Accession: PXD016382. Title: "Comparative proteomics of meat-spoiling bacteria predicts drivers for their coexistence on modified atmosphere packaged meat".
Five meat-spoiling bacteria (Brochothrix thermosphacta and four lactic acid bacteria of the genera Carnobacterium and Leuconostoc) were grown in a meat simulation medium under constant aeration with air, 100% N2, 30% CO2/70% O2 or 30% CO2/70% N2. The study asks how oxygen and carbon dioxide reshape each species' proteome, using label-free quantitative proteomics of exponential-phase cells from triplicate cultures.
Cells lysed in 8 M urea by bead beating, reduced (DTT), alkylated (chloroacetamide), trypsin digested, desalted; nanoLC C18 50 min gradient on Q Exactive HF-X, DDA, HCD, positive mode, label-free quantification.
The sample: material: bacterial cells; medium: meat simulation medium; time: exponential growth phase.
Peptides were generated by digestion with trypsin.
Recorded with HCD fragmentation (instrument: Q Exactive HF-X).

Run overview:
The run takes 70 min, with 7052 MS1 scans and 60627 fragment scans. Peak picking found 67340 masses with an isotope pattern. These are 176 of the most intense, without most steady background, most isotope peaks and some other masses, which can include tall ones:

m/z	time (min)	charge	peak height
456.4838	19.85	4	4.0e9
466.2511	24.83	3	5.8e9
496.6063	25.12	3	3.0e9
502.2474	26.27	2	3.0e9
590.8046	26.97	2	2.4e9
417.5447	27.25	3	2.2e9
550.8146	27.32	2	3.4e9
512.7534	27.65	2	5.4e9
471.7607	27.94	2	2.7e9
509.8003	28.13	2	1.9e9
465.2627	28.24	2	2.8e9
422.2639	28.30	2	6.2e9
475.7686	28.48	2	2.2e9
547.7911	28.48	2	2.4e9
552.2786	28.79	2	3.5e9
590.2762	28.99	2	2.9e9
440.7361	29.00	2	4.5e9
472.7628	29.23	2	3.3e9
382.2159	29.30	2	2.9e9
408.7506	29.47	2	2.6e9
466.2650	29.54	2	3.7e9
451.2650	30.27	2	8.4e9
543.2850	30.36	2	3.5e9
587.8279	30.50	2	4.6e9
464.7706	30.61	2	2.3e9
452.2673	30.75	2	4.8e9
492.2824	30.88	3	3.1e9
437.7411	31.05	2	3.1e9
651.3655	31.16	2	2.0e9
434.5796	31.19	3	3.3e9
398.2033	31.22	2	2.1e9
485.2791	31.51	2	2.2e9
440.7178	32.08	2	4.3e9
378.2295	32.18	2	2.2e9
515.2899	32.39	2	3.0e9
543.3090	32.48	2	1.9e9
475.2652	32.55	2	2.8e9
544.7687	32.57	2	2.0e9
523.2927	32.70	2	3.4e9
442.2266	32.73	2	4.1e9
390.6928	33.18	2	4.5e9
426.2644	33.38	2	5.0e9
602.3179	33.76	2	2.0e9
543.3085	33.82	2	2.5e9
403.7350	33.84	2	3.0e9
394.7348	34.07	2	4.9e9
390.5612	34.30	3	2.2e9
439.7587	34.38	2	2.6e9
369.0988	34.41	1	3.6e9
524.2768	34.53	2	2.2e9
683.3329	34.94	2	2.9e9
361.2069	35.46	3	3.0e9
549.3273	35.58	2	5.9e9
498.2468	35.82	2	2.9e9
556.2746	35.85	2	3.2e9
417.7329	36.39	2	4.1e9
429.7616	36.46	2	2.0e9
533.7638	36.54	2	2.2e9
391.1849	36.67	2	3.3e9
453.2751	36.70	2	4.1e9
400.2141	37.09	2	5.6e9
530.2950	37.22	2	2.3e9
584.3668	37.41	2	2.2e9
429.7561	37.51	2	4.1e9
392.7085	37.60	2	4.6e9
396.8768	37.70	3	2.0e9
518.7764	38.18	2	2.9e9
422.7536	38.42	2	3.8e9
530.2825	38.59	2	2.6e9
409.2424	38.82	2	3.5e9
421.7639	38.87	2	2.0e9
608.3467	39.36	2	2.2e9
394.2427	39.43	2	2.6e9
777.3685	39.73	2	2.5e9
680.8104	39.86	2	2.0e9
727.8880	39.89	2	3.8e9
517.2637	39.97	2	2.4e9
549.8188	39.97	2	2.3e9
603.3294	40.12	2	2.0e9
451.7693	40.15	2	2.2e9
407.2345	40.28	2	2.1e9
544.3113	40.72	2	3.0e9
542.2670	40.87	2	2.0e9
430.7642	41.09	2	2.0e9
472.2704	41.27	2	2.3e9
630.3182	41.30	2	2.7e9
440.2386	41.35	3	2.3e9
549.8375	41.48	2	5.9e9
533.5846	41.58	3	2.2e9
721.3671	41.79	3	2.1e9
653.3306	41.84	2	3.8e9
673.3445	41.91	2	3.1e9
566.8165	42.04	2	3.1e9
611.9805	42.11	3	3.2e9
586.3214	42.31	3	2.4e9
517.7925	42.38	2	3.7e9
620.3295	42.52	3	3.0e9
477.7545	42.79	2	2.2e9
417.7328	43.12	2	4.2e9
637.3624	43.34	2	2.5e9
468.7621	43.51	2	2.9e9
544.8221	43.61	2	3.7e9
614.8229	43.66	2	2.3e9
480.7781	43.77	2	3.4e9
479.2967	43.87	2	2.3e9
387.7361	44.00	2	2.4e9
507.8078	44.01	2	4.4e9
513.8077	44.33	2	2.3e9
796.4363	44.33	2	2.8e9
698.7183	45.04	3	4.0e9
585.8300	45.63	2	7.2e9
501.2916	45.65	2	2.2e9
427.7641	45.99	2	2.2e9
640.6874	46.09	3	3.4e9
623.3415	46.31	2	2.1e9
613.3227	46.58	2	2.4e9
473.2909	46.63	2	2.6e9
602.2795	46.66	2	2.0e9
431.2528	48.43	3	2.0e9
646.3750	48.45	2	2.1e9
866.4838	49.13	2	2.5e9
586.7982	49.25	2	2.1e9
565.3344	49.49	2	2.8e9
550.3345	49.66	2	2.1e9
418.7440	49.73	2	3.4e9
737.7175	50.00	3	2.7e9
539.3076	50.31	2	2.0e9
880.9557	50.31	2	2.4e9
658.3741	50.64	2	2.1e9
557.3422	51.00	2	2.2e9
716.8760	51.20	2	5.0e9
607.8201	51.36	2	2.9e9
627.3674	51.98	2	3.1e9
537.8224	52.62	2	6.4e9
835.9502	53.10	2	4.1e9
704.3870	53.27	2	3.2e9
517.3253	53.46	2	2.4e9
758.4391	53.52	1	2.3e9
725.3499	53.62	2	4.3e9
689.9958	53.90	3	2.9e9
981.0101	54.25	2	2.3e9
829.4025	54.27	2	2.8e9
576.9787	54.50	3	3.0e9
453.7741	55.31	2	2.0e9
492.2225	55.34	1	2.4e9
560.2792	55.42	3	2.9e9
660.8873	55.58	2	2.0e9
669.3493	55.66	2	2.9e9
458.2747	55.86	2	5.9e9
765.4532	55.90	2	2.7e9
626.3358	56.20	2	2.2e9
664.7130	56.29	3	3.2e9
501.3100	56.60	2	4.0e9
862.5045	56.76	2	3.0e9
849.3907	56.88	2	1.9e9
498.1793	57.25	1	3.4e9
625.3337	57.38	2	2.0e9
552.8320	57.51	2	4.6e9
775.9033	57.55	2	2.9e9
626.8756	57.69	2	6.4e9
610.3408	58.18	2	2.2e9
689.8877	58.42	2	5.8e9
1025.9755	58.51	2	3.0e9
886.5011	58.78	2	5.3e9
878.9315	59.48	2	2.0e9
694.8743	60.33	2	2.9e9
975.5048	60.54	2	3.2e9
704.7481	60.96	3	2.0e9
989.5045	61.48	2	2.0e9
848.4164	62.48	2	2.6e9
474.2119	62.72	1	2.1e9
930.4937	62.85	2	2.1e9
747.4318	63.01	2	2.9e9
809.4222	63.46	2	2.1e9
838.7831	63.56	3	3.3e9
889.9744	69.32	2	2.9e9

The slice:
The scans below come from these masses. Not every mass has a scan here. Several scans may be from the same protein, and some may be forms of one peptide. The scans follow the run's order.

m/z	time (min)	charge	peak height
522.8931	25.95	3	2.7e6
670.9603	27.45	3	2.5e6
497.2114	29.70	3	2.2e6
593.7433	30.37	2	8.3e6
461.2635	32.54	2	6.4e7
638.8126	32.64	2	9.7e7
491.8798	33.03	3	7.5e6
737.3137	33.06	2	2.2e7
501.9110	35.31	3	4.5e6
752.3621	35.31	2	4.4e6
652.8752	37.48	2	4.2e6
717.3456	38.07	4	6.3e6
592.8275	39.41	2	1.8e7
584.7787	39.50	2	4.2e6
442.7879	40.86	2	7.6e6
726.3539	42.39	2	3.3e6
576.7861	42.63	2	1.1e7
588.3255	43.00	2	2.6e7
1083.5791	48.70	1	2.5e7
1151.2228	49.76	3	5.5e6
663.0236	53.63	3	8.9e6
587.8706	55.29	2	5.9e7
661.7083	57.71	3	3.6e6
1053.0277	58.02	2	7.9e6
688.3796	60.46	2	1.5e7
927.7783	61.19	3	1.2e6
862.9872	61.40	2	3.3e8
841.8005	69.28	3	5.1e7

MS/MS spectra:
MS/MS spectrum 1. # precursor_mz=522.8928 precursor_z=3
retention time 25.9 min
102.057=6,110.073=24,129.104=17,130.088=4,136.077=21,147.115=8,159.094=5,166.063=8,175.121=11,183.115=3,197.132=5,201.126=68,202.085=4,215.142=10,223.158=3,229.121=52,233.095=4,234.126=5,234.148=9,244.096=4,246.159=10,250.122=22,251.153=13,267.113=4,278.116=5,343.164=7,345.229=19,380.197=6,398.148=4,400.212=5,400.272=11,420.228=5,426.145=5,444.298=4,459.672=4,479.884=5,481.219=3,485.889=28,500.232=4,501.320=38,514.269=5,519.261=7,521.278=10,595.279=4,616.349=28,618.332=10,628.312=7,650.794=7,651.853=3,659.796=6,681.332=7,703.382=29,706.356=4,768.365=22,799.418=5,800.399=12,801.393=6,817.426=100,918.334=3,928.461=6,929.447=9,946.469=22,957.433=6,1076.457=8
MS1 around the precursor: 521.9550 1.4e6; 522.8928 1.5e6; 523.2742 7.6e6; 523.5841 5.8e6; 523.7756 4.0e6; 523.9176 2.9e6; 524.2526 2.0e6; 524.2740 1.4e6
Matched peaks:
y1 147.115
y2 234.148
y3 420.228
y4 521.278
y6 706.356
b8 918.334
b8^2 459.672
y1-H2O 129.104
y1-NH3 130.088
imm E 102.057
imm H 110.073
imm Y 136.077
imm W 159.094
Call: YEHSDDNGQTWSK
Assignment confidence: 90%
From: LCP family protein (KII88_08605, A0AB35G1X0)
Looks chimeric with: VENSDGVVAR (2+), giving y1 175.121, b2 229.121, y2 246.159, b3 343.164, y3 345.229, y4 444.298, y5 501.320, y6 616.349, y7 703.382, y8 817.426, y9 946.469

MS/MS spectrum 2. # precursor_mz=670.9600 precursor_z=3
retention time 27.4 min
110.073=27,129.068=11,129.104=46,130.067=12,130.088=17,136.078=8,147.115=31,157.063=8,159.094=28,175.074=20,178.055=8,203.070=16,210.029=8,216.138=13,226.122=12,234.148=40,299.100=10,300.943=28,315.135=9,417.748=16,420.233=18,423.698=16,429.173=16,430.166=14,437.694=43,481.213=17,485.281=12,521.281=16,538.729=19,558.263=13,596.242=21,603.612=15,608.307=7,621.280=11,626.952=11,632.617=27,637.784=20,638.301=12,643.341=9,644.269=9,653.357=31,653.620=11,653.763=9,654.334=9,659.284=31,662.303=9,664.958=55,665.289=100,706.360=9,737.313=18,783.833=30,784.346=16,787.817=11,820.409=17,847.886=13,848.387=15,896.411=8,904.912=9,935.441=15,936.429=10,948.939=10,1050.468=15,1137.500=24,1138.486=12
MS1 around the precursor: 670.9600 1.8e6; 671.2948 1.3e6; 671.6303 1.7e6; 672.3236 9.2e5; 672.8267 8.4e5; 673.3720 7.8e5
Compared with scan 1, this peptide measures about 444.20 Da heavier. The peaks in common include scan 1's y1, y2, y3, y4 and y6.
Matched peaks:
y1 147.115
y2 234.148
y3 420.233
y4 521.281
y6 706.360
y7 820.409
y8 935.441
y9 1050.468
y10 1137.500
y11^2 637.784
y13^2 783.833
y14^2 847.886
y15^2 904.912
y15^3 603.612
y16^3 632.617
b2 203.070
b7^2 437.694
b8^2 481.213
b9^2 538.729
b10^2 596.242
y1-H2O 129.104
y1-NH3 130.088
y2-H2O 216.138
b3-H2O 299.100
b14-NH3^2 787.817
a2 175.074
parent-H2O^3 664.958
parent-NH3^3 665.289
imm H 110.073
imm Y 136.078
imm W 159.094
y14^2 M+1 848.387
Call: N[Deamidated]SNKYEHSDDNGQTWSK
Assignment confidence: 95%
From: LCP family protein (KII88_08605, A0AB35G1X0)

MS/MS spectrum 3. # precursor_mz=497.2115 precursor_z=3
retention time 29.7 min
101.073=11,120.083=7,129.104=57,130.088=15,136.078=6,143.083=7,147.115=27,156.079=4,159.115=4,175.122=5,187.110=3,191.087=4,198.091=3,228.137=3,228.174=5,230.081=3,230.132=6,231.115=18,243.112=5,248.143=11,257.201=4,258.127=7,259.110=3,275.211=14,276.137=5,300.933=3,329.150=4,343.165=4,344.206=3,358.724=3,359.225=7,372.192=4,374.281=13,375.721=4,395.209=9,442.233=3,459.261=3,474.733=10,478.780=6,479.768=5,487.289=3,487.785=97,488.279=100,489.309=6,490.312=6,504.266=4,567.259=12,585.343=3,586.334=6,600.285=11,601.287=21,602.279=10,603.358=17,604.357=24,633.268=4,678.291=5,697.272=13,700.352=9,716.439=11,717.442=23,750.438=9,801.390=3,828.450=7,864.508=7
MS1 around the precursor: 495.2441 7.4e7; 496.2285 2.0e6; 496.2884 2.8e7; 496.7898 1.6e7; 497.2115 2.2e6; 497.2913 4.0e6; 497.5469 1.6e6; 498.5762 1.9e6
Matched peaks:
y1 175.122
y3 395.209
y5 567.259
b5 697.272
y6-H2O 678.291
imm Y 136.078
Call: M[Oxidation]RYDDPEGDYGR
Assignment confidence: 90%
From: LCP family protein (KII88_08605, A0AB35G1X0)

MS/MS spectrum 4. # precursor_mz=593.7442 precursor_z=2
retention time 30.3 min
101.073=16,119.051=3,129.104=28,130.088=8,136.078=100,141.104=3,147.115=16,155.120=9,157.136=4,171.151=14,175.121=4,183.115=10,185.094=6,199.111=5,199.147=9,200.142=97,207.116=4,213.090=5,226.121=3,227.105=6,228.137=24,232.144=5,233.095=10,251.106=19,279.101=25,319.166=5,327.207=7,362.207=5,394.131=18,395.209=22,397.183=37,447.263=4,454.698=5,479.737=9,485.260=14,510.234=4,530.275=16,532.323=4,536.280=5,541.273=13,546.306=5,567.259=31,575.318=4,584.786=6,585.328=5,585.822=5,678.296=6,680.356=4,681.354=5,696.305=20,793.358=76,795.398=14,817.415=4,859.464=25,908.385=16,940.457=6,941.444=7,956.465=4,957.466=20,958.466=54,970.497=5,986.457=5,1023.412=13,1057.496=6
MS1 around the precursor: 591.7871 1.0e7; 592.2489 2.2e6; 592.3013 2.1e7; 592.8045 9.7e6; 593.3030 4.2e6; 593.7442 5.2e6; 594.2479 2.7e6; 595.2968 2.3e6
Against scan 3, the neutral mass is about 303.14 Da lighter. The peaks in common include scan 3's y1, y3 and y5. Moved by the same mass: that scan's b5 to 394.131 (b3 here).
Matched peaks:
y1 175.121
y2 232.144
y3 395.209
y4 510.234
y5 567.259
y6 696.305
y7 793.358
y7^2 397.183
y8 908.385
y8^2 454.698
y9 1023.412
b2 279.101
b3 394.131
y6-H2O 678.296
a2 251.106
internal-DP-CO 185.094
internal-PE-CO 199.111
internal-DP 213.090
internal-PE 227.105
imm Y 136.078
Call: YDDPEGDYGR
Assignment confidence: 99%
From: LCP family protein (KII88_08605, A0AB35G1X0)

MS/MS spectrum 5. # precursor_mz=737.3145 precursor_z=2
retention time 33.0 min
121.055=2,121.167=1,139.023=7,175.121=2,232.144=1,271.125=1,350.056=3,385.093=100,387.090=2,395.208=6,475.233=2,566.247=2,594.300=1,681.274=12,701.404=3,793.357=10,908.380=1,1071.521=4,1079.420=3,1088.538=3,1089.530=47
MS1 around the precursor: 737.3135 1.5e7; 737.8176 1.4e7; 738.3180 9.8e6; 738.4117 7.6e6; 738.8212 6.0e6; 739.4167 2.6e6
Against scan 3, this peptide measures about 16.00 Da lighter. Shared peaks include scan 3's y1 and y3. Moved by the same mass: scan 3's b5 to 681.274.
Matched peaks:
y1 175.121
y2 232.144
y3 395.208
y7 793.357
y8 908.380
b4 566.247
b5 681.274
b9 1079.420
b2-NH3 271.125
Call: MRYDDPEGDYGR
Assignment confidence: 90%
From: LCP family protein (KII88_08605, A0AB35G1X0)

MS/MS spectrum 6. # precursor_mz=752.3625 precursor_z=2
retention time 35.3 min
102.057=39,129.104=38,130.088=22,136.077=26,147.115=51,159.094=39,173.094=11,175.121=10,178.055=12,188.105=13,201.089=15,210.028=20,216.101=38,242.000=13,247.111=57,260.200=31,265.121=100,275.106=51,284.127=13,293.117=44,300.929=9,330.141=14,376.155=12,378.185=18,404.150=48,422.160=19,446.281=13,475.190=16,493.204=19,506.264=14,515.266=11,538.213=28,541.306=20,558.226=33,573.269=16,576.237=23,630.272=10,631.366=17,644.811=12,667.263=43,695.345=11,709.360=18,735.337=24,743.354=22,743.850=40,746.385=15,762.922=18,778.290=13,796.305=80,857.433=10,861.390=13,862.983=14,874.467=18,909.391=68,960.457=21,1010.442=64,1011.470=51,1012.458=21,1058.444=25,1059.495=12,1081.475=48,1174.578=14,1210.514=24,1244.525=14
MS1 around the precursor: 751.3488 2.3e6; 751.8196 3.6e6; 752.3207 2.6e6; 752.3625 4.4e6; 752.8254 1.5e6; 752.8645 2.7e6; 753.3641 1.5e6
Matched peaks:
y1 147.115
y2 260.200
y3 446.281
y5 631.366
y6 746.385
y8^2 506.264
y9 1174.578
y10^2 644.811
y11^2 695.345
b2 216.101
b3 330.141
b4 493.204
b5 630.272
b9 1058.444
b10 1244.525
y1-H2O 129.104
y1-NH3 130.088
y7-NH3 857.433
a2 188.105
parent-H2O^2 743.354
parent-NH3^2 743.850
imm Y 136.077
imm W 159.094
Call: NTNYHQDGQWLK
Assignment confidence: 99%
From: Alpha/beta hydrolase (KII88_04805, A0AB35FYZ3)

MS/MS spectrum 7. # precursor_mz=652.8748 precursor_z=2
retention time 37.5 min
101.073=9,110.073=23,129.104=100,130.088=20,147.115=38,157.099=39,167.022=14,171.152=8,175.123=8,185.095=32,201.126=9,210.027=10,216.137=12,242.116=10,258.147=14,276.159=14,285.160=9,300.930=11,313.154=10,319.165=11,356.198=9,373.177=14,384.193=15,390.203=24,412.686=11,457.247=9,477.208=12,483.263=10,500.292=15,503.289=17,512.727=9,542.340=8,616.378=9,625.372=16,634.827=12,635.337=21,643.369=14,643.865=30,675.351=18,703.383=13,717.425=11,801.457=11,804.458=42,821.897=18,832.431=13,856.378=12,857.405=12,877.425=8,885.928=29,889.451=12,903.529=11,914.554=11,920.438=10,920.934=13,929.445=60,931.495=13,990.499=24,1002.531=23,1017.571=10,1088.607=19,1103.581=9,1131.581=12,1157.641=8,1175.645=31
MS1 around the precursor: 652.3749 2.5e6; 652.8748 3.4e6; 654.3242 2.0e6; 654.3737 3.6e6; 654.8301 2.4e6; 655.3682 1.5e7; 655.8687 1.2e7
Matched peaks:
y1 147.115
y2 276.159
y3 390.203
y4 503.289
y5 616.378
y6 717.425
y7 804.458
y8 903.529
y9 1017.571
y10 1088.607
y11 1175.645
b2 216.137
b5 500.292
b8 801.457
b11 1157.641
y1-H2O 129.104
y1-NH3 130.088
y2-H2O 258.147
y3-NH3 373.177
b4-NH3 384.193
b5-NH3 483.263
b6-H2O^2 285.160
parent-H2O^2 643.369
parent-NH3^2 643.865
Call: KSANVSTLLNEK as its M+1 isotope
Assignment confidence: 99%
From: LCP family protein (KII88_08605, A0AB35G1X0)

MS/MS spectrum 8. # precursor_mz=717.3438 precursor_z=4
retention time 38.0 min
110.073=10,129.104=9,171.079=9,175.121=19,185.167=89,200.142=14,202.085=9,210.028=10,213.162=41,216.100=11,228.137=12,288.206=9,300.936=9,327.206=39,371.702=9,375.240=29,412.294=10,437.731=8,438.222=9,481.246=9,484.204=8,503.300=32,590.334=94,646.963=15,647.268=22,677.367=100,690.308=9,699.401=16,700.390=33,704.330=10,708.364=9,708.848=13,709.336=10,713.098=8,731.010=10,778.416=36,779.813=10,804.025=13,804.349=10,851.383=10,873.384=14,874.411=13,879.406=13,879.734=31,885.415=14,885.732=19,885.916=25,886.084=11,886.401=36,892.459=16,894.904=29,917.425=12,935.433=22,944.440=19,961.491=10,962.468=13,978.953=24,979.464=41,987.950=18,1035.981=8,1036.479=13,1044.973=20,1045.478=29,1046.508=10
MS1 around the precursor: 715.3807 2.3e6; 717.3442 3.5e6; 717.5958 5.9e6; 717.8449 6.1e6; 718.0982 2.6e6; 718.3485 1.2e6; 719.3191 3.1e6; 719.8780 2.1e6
Matched peaks:
y1 175.121
y2 288.206
y3 375.240
y4 503.300
y5 590.334
y6 677.367
y7 778.416
y8 892.459
b2 213.162
b3 327.206
b16^2 851.383
b17^2 894.904
b18^2 944.440
b19^2 987.950
b20^2 1044.973
y8-H2O^2 437.731
y8-NH3^2 438.222
y9-NH3 962.468
y9-H2O^2 481.246
y14-NH3^2 704.330
b18-H2O^2 935.433
b19-H2O^2 978.953
b20-H2O^2 1035.981
a2 185.167
internal-LN-CO 200.142
internal-SN 202.085
internal-NT 216.100
internal-LN 228.137
imm H 110.073
b20-H2O^2 M+1 1036.479
b20^2 M+1 1045.478
Call: VLNIYGDRDDGSHSDGSVSNTSSQSLR
Assignment confidence: 99%
From: Alpha/beta hydrolase (KII88_04805, A0AB35FYZ3)

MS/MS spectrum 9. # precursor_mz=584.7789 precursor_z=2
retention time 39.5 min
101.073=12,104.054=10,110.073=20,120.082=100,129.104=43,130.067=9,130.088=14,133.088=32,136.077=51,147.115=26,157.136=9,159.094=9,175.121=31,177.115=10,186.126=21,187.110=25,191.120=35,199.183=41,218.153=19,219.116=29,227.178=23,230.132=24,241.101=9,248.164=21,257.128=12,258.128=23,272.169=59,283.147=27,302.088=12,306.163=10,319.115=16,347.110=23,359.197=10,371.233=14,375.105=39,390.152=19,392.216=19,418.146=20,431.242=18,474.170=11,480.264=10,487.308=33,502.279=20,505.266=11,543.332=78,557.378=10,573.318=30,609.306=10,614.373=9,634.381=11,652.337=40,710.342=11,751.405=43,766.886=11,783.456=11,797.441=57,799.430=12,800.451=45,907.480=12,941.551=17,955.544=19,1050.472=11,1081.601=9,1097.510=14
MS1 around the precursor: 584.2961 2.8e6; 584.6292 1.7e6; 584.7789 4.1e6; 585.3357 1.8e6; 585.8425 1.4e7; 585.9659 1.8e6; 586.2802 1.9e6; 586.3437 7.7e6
Matched peaks:
y1 175.121
y4 480.264
y9 907.480
imm M 104.054
imm F 120.082
Call: M[Oxidation]NGDAALAFSR
Assignment confidence: 80%
Also possible: other, 20%
From: LCP family protein (KII88_08605, A0AB35G1X0), if the peptide is right

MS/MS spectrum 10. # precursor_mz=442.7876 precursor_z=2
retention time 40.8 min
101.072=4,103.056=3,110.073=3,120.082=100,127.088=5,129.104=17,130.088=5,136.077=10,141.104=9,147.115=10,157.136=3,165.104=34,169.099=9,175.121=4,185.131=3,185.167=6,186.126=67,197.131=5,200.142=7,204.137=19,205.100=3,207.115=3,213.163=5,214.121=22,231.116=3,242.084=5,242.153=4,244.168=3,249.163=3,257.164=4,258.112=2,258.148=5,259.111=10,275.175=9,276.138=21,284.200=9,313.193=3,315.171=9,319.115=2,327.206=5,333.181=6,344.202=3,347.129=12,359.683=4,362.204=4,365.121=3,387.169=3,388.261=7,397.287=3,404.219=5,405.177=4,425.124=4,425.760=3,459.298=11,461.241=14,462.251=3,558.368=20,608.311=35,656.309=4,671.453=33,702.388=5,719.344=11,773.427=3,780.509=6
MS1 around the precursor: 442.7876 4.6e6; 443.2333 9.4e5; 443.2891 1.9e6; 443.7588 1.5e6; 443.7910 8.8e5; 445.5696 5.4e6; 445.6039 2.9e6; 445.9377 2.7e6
Matched peaks:
y1 147.115
y2 275.175
y3 388.261
y4 459.298
y5 558.368
y6 671.453
b2 214.121
b3 327.206
y1-H2O 129.104
y1-NH3 130.088
y2-H2O 257.164
y2-NH3 258.148
a2 186.126
internal-IVA 284.200
internal-ALQ 313.193
internal-IVAL 397.287
imm Q 101.072
Call: NVIVALQK
Assignment confidence: 95%
From: Alpha/beta hydrolase (KII88_04805, A0AB35FYZ3)

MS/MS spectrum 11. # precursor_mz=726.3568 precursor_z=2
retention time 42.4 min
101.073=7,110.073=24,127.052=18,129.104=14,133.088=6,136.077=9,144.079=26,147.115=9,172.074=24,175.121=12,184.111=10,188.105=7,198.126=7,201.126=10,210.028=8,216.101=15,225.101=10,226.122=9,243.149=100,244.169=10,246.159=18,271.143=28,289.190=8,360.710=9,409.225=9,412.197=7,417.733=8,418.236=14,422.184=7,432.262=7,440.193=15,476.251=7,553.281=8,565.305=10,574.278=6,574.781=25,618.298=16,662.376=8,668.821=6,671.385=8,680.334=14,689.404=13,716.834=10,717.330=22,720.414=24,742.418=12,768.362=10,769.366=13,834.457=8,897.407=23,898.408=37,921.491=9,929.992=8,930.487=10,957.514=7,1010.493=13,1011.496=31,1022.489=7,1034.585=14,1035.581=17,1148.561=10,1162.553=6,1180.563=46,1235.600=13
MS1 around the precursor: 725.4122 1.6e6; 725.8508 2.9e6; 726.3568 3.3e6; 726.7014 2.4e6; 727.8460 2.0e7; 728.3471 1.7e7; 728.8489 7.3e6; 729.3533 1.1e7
Matched peaks: none
Call: none found

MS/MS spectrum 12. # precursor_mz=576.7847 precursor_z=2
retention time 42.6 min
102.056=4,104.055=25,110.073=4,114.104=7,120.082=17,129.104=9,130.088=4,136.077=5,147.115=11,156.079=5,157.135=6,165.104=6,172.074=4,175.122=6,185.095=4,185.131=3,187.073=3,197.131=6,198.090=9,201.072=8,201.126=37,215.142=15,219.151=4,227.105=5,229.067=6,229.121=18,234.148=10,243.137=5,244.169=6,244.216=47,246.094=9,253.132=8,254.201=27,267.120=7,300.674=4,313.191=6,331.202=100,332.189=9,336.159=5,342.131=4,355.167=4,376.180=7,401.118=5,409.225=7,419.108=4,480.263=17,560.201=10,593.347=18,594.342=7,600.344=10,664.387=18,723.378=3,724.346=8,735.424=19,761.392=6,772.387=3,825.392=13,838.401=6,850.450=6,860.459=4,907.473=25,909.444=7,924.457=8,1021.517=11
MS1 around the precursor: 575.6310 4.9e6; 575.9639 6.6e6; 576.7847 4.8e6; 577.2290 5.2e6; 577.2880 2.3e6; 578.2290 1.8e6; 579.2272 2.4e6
Matched peaks:
y1 175.122
y3 409.225
y4 480.263
y5 593.347
y6 664.387
y7 735.424
y8 850.450
y9 907.473
y10 1021.517
b2 246.094
b2-NH3 229.067
b4-NH3 401.118
imm M 104.055
imm F 120.082
Call: MNGDAALAFSR
Assignment confidence: 99%
From: LCP family protein (KII88_08605, A0AB35G1X0)

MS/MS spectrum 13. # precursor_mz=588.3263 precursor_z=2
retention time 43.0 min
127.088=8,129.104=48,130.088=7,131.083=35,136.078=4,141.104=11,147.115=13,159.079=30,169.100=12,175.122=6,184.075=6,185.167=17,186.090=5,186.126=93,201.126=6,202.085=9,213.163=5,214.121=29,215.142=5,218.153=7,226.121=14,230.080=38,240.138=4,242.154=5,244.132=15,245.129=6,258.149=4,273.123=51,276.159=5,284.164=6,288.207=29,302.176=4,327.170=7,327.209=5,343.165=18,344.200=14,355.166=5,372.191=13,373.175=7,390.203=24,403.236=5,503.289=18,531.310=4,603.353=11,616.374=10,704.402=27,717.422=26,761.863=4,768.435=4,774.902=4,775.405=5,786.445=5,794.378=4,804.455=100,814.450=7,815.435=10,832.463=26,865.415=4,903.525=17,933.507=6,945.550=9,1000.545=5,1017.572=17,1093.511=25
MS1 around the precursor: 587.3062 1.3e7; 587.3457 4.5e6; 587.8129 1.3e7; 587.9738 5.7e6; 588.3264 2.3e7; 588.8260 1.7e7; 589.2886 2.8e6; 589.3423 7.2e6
Matched peaks:
y1 147.115
y2 276.159
y3 390.203
y4 503.289
y5 616.374
y6 717.422
y7 804.455
y8 903.525
y9 1017.572
b2 159.079
b3 273.123
b4 372.191
b8 786.445
y1-H2O 129.104
y1-NH3 130.088
y2-H2O 258.149
y3-NH3 373.175
y9-NH3 1000.545
b4-NH3 355.166
b8-H2O 768.435
a2 131.083
a3 245.129
a4 344.200
internal-AN 186.090
internal-TL 215.142
internal-STL-H2O 284.164
internal-STL 302.176
Call: SANVSTLLNEK
Assignment confidence: 99%
From: LCP family protein (KII88_08605, A0AB35G1X0)
Looks chimeric with: NVLVDKPMAANFDEAK (3+), giving b2 214.121, y2 218.153, b3 327.209, y7 794.378, y8 865.415, y10 1093.511

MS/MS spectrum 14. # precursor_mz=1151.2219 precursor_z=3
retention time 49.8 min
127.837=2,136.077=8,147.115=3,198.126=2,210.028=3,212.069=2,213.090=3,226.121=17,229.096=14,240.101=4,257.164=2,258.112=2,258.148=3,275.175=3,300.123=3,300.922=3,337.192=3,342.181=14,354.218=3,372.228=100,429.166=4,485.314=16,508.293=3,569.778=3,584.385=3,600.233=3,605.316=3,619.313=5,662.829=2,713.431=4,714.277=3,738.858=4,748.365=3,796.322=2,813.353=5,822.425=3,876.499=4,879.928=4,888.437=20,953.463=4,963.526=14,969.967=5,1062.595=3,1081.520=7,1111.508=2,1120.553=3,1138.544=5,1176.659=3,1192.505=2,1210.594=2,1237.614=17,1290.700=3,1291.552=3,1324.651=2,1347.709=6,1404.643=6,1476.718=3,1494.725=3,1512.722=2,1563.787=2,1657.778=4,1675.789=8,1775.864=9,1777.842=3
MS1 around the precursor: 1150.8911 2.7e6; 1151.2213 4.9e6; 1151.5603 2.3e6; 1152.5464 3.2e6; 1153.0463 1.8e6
Matched peaks:
y1 147.115
y2 275.175
y3 372.228
y4 485.314
y5 584.385
y6 713.431
y7 876.499
y8 963.526
y9 1062.595
y12 1347.709
y14 1563.787
y16 1775.864
y16^2 888.437
y17^2 969.967
b2 229.096
b3 342.181
b7 822.425
b8 953.463
b9 1081.520
b10 1138.544
b10^2 569.778
b11 1237.614
b11^2 619.313
b12 1324.651
b12^2 662.829
b14 1512.722
b15 1675.789
y2-H2O 257.164
y2-NH3 258.148
y3-H2O 354.218
y16-NH3^2 879.928
b2-NH3 212.069
b14-H2O 1494.725
b15-H2O 1657.778
internal-PQ-CO 198.126
internal-PD 213.090
internal-PQ 226.121
internal-PDS 300.123
internal-PDSE 429.166
internal-PDSEGN 600.233
imm Y 136.077
Call: NNIITEHMQGVSTSYPDSEGNNVSYEVIPQK as its M+1 isotope
Assignment confidence: 90%
From: LCP family protein (KII88_08605, A0AB35G1X0)

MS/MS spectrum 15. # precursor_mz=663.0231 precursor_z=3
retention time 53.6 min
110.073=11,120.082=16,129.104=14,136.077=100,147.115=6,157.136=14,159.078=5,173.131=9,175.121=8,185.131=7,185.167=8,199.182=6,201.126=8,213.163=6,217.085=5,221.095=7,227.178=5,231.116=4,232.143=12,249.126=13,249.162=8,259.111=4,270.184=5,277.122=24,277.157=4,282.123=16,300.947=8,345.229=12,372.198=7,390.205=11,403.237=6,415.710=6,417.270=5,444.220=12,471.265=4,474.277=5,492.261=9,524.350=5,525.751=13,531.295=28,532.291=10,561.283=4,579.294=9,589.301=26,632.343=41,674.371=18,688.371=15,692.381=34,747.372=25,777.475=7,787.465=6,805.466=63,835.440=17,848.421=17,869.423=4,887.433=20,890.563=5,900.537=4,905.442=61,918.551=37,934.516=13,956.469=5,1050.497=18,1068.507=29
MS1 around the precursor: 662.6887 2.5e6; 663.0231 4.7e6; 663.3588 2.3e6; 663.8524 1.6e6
Matched peaks:
y1 175.121
y2 232.143
y3 345.229
y4 474.277
y5 531.295
y6 632.343
y7 747.372
y8 848.421
y9 905.442
y10 1068.507
b3 282.123
b5 492.261
b6 579.294
b7 692.381
b8 805.466
b8^2 403.237
b9 918.551
y8-H2O^2 415.710
y9-H2O 887.433
y9-H2O^2 444.220
y10-H2O 1050.497
y10-H2O^2 525.751
b6-H2O 561.283
b7-H2O 674.371
b9-H2O 900.537
a8 777.475
internal-GT 159.078
internal-IS-CO 173.131
internal-IL-CO 199.182
internal-IS 201.126
internal-TD 217.085
internal-YG 221.095
internal-IL 227.178
internal-LY-CO 249.162
internal-LY 277.157
internal-PISIL 524.350
imm H 110.073
imm Y 136.077
Call: SGHPISILLYGTDTGELGR as its M+1 isotope
Assignment confidence: 99%
From: LCP family protein (KII88_08605, A0AB35G1X0)

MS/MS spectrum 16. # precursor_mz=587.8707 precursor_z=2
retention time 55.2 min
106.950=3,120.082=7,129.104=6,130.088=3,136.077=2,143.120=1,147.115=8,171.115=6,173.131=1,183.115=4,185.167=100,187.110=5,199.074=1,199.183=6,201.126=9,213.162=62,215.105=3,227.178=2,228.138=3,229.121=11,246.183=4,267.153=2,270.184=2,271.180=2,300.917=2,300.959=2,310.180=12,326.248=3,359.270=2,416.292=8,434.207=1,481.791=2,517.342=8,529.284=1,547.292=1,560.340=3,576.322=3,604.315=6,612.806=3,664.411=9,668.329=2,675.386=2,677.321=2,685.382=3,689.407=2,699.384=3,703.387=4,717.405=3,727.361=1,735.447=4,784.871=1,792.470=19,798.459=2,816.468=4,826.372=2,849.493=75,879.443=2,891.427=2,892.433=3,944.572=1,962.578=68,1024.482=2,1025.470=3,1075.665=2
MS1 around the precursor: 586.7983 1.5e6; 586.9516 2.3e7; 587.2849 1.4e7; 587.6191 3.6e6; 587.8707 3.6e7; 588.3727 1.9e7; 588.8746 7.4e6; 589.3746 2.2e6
Matched peaks:
y1 147.115
y2 246.183
y3 359.270
y4 416.292
y5 517.342
y6 664.411
y7 735.447
y8 792.470
y9 849.493
y10 962.578
y10^2 481.791
y11 1075.665
b2 213.162
b3 326.248
b9 816.468
y1-H2O 129.104
y1-NH3 130.088
y10-H2O 944.572
b9-H2O 798.459
a2 185.167
internal-IG-CO 143.120
internal-IG 171.115
internal-II-CO 199.183
internal-II 227.178
internal-IGG 228.138
internal-GLV 270.184
imm F 120.082
Call: VIIGGAFTGLVK
Assignment confidence: 99%
From: Large-conductance mechanosensitive channel (mscL, A0A9Q3SWU8)

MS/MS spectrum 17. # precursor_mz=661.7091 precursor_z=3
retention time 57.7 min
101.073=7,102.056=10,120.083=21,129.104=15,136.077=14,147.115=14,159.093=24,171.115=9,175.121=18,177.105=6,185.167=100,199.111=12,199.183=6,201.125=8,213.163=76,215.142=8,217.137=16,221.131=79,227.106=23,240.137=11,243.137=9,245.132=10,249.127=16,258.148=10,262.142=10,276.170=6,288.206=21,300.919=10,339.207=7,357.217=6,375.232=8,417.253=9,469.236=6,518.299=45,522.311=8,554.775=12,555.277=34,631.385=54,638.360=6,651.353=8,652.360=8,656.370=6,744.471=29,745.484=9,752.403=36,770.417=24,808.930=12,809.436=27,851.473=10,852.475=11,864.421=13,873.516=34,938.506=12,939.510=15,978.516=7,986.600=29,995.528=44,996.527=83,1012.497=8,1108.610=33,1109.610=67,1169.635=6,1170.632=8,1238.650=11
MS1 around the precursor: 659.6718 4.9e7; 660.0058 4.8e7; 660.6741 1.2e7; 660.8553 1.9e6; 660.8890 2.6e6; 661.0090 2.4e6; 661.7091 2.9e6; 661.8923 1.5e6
Matched peaks:
y1 175.121
y2 288.206
y3 417.253
y4 518.299
y5 631.385
y6 744.471
y7 873.516
y8 986.600
b2 258.148
b6 656.370
b7 770.417
b11 1238.650
b2-H2O 240.137
b6-H2O 638.360
b7-H2O 752.403
a1 102.056
internal-PELE 469.236
Call: EKAVEVNPELEILTEIR as its M+1 isotope
Assignment confidence: 95%
From: Large-conductance mechanosensitive channel (mscL, A0A9Q3SWU8)

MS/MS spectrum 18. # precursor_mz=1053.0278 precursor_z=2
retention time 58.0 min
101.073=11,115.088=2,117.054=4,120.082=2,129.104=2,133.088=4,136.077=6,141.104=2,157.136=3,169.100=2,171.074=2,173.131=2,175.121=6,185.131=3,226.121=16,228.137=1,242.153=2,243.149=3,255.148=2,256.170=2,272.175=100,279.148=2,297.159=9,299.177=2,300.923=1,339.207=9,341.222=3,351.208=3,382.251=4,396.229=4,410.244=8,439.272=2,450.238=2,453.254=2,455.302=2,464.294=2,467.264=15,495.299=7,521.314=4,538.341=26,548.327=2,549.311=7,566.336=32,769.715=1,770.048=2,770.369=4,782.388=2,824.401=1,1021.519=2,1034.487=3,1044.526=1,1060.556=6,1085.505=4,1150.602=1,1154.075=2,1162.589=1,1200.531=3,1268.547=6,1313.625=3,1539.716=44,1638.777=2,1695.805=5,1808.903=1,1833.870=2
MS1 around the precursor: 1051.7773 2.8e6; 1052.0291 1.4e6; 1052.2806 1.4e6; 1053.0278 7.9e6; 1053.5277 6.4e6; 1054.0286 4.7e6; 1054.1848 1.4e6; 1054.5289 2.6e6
Matched peaks:
y1 175.121
y2 272.175
y6 782.388
y9 1085.505
y10 1200.531
y11 1313.625
y13 1539.716
y13^2 770.369
y14 1638.777
y15 1695.805
y16 1808.903
b2 169.100
b3 297.159
b4 410.244
b5 467.264
b6 566.336
b17 1833.870
y2-NH3 255.148
b3-H2O 279.148
b5-NH3 450.238
b6-H2O 548.327
b6-NH3 549.311
a2 141.104
a4 382.251
a5 439.272
a6 538.341
internal-PQ 226.121
internal-QL 242.153
internal-QLG 299.177
internal-PQL 339.207
internal-PQLG 396.229
internal-PQLGV 495.299
imm Q 101.073
imm F 120.082
Call: APQLGVPEIDSSEFTFDPR
Assignment confidence: 99%
From: Helix-turn-helix transcriptional regulator (KIJ07_01190, A0ABS7V148)

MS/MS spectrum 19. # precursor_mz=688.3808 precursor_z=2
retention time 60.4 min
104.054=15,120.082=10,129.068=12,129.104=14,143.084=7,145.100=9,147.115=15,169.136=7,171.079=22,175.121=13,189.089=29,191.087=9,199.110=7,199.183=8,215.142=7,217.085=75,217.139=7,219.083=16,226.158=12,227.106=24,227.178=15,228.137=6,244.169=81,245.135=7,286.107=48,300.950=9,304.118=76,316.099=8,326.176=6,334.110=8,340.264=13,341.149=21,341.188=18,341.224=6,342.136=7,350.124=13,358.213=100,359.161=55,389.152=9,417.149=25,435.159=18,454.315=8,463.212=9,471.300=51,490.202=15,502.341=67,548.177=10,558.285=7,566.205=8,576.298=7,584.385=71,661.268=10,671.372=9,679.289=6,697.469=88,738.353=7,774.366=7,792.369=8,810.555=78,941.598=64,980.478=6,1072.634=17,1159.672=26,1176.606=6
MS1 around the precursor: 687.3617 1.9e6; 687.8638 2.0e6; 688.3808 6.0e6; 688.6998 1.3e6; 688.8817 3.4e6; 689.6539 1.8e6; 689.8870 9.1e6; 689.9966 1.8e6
Matched peaks:
y1 147.115
y2 244.169
y3 358.213
y4 471.300
y5 584.385
y6 697.469
y7 810.555
y8 941.598
y9 1072.634
y10 1159.672
b2 217.085
b3 304.118
b4 435.159
b5 566.205
b6 679.289
b7 792.369
y1-H2O 129.104
y2-H2O 226.158
y3-NH3 341.188
b3-H2O 286.107
b4-H2O 417.149
b7-H2O 774.366
a2 189.089
internal-SM-CO 191.087
internal-LL-CO 199.183
internal-ML-CO 217.139
internal-SM 219.083
internal-LL 227.178
internal-IN 228.137
internal-ML 245.135
internal-DSM-H2O 316.099
internal-DSM 334.110
internal-LLL 340.264
internal-LIN 341.224
internal-SMM 350.124
internal-SMML 463.212
imm M 104.054
Call: TDSMMLLLINPK
Assignment confidence: 99%
From: LCP family protein (KII88_08605, A0AB35G1X0)

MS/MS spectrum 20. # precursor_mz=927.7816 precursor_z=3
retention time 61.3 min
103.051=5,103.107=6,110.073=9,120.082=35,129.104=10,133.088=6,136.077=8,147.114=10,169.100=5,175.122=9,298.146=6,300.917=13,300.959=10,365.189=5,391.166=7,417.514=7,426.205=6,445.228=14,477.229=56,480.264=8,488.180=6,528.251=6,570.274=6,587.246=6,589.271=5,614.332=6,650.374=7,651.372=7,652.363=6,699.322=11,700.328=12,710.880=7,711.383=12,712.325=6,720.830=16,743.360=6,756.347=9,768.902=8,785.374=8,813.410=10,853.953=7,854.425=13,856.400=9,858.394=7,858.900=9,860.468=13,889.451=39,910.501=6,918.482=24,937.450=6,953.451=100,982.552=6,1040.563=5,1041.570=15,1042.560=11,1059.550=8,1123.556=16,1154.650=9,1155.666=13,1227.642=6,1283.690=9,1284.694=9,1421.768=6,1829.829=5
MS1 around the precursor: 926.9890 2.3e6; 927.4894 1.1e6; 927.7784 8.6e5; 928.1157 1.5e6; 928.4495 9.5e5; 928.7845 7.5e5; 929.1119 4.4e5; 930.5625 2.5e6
Matched peaks: none
Call: unknown

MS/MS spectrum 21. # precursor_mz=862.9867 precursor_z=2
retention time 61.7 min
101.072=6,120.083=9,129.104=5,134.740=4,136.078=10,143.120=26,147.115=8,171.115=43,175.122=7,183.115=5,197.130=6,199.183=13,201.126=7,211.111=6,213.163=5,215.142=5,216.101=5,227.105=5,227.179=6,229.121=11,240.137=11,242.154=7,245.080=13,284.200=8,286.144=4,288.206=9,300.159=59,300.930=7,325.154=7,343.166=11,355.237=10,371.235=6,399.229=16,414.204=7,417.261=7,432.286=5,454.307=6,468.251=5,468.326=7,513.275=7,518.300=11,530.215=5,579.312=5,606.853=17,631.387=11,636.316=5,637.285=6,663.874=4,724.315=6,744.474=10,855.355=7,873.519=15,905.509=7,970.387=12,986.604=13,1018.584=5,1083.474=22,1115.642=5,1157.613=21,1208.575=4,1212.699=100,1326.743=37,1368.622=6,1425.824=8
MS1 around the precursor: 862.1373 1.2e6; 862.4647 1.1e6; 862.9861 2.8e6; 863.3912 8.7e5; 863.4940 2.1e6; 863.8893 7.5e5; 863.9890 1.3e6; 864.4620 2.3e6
Matched peaks:
y1 175.122
y2 288.206
y4 518.300
y5 631.387
y6 744.474
y7 873.519
y8 986.604
y9 1115.642
y10 1212.699
y10^2 606.853
y11 1326.743
y11^2 663.874
y12 1425.824
b2 171.115
b3 300.159
b4 399.229
b5 513.275
a2 143.120
a4 371.235
internal-LT-H2O 197.130
internal-IL-CO 199.183
internal-VE-CO 201.126
internal-VE-H2O 211.111
internal-LT 215.142
internal-PE 227.105
internal-IL 227.179
internal-VE 229.121
internal-EVN-H2O 325.154
internal-EVN 343.166
Call: AVEVNPELEILTEIR
Assignment confidence: 99%
From: Large-conductance mechanosensitive channel (mscL, A0A9Q3SWU8)

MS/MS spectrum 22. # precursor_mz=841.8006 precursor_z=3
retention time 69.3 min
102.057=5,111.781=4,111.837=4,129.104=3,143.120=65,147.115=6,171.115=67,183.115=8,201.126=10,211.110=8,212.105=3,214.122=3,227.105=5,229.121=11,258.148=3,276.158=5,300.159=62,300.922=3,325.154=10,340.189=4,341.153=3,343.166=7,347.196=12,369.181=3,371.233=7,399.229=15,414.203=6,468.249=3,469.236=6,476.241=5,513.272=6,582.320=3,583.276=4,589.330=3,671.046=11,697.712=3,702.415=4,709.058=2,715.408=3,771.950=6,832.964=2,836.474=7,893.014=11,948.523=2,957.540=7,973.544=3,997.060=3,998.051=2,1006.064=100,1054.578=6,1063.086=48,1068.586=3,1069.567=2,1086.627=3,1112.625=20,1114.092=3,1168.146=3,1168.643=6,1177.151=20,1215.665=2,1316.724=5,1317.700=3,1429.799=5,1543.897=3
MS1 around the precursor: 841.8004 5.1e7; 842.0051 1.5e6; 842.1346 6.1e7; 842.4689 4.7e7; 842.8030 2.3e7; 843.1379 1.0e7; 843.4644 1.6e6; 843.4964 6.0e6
Against scan 21, the neutral mass is about 798.42 Da heavier. Shared peaks include scan 21's b2, b3, b4 and b5. Moved by the same mass, divided by the ion's charge: that scan's y1 to 973.544 (y8 here), y2 to 1086.627 (y9 here), y4 to 1316.724 (y11 here), y5 to 1429.799 (y12 here), y10^2 to 1006.064 (y17^2 here).
Matched peaks:
y1 147.115
y2 276.158
y3 347.196
y4 476.241
y5 589.330
y6 702.415
y8 973.544
y9 1086.627
y10 1215.665
y11 1316.724
y12 1429.799
y12^2 715.408
y13^2 771.950
y14^2 836.474
y15^2 893.014
y16^2 957.540
y17^2 1006.064
y18^2 1063.086
y19^2 1112.625
y20^2 1177.151
b2 171.115
b3 300.159
b4 399.229
b5 513.272
y1-H2O 129.104
y2-H2O 258.148
y16-H2O^2 948.523
y17-H2O^2 997.060
y18-NH3^2 1054.578
y20-H2O^2 1168.146
a2 143.120
a4 371.233
internal-VE-CO 201.126
internal-VE-H2O 211.110
internal-NP 212.105
internal-VN 214.122
internal-PE 227.105
internal-VE 229.121
internal-EVN-H2O 325.154
internal-PEL 340.189
internal-EVN 343.166
internal-PELE 469.236
internal-PELEI 582.320
imm E 102.057
y20-H2O^2 M+1 1168.643
Call: AVEVNPELEILTEIRDLLEAEK
Assignment confidence: 99%
From: Large-conductance mechanosensitive channel (mscL, A0A9Q3SWU8)

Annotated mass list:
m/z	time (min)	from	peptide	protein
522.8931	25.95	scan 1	YEHSDDNGQTWSK	LCP family protein (A0AB35G1X0)
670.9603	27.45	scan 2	N[Deamidated]SNKYEHSDDNGQTWSK	LCP family protein (A0AB35G1X0)
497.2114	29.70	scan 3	M[Oxidation]RYDDPEGDYGR	LCP family protein (A0AB35G1X0)
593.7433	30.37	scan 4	YDDPEGDYGR	LCP family protein (A0AB35G1X0)
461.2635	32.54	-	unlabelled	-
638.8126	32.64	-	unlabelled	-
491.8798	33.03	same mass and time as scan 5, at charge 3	MRYDDPEGDYGR	LCP family protein (A0AB35G1X0)
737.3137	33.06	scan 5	MRYDDPEGDYGR	LCP family protein (A0AB35G1X0)
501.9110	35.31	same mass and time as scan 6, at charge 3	NTNYHQDGQWLK	Alpha/beta hydrolase (A0AB35FYZ3)
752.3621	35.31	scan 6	NTNYHQDGQWLK	Alpha/beta hydrolase (A0AB35FYZ3)
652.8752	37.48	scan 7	KSANVSTLLNEK as its M+1 isotope	LCP family protein (A0AB35G1X0)
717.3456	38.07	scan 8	VLNIYGDRDDGSHSDGSVSNTSSQSLR	Alpha/beta hydrolase (A0AB35FYZ3)
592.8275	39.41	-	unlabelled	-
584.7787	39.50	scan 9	M[Oxidation]NGDAALAFSR (uncertain)	LCP family protein (A0AB35G1X0), if the peptide is right
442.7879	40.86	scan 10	NVIVALQK	Alpha/beta hydrolase (A0AB35FYZ3)
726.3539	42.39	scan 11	unlabelled	-
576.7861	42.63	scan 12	MNGDAALAFSR	LCP family protein (A0AB35G1X0)
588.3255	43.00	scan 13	SANVSTLLNEK	LCP family protein (A0AB35G1X0)
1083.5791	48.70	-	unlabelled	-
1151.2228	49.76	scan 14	NNIITEHMQGVSTSYPDSEGNNVSYEVIPQK as its M+1 isotope	LCP family protein (A0AB35G1X0)
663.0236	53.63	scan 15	SGHPISILLYGTDTGELGR as its M+1 isotope	LCP family protein (A0AB35G1X0)
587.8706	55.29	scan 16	VIIGGAFTGLVK	mscL
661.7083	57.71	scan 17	EKAVEVNPELEILTEIR as its M+1 isotope	mscL
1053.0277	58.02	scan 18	APQLGVPEIDSSEFTFDPR	Helix-turn-helix transcriptional regulator (A0ABS7V148)
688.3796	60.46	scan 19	TDSMMLLLINPK	LCP family protein (A0AB35G1X0)
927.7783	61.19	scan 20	unlabelled	-
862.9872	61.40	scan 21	AVEVNPELEILTEIR	mscL
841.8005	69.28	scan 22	AVEVNPELEILTEIRDLLEAEK	mscL

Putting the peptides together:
- Scans 1, 2, 3, 4, 5, 7, 12, 13, 14, 15 and 19: 10 peptides of LCP family protein (KII88_08605, A0AB35G1X0). These scans cover residues 70-88, 94-105, 206-222, 227-249, 263-274 and 304-334 of its 388 residues. Scan 9 may belong here too.
- Scans 6, 8 and 10: 3 peptides of Alpha/beta hydrolase (KII88_04805, A0AB35FYZ3). These scans cover residues 94-113 and 203-229 of its 270 residues.
- Scans 16, 17, 21 and 22: 4 peptides of Large-conductance mechanosensitive channel (mscL, A0A9Q3SWU8). These scans cover residues 21-32 and 101-124 of its 126 residues.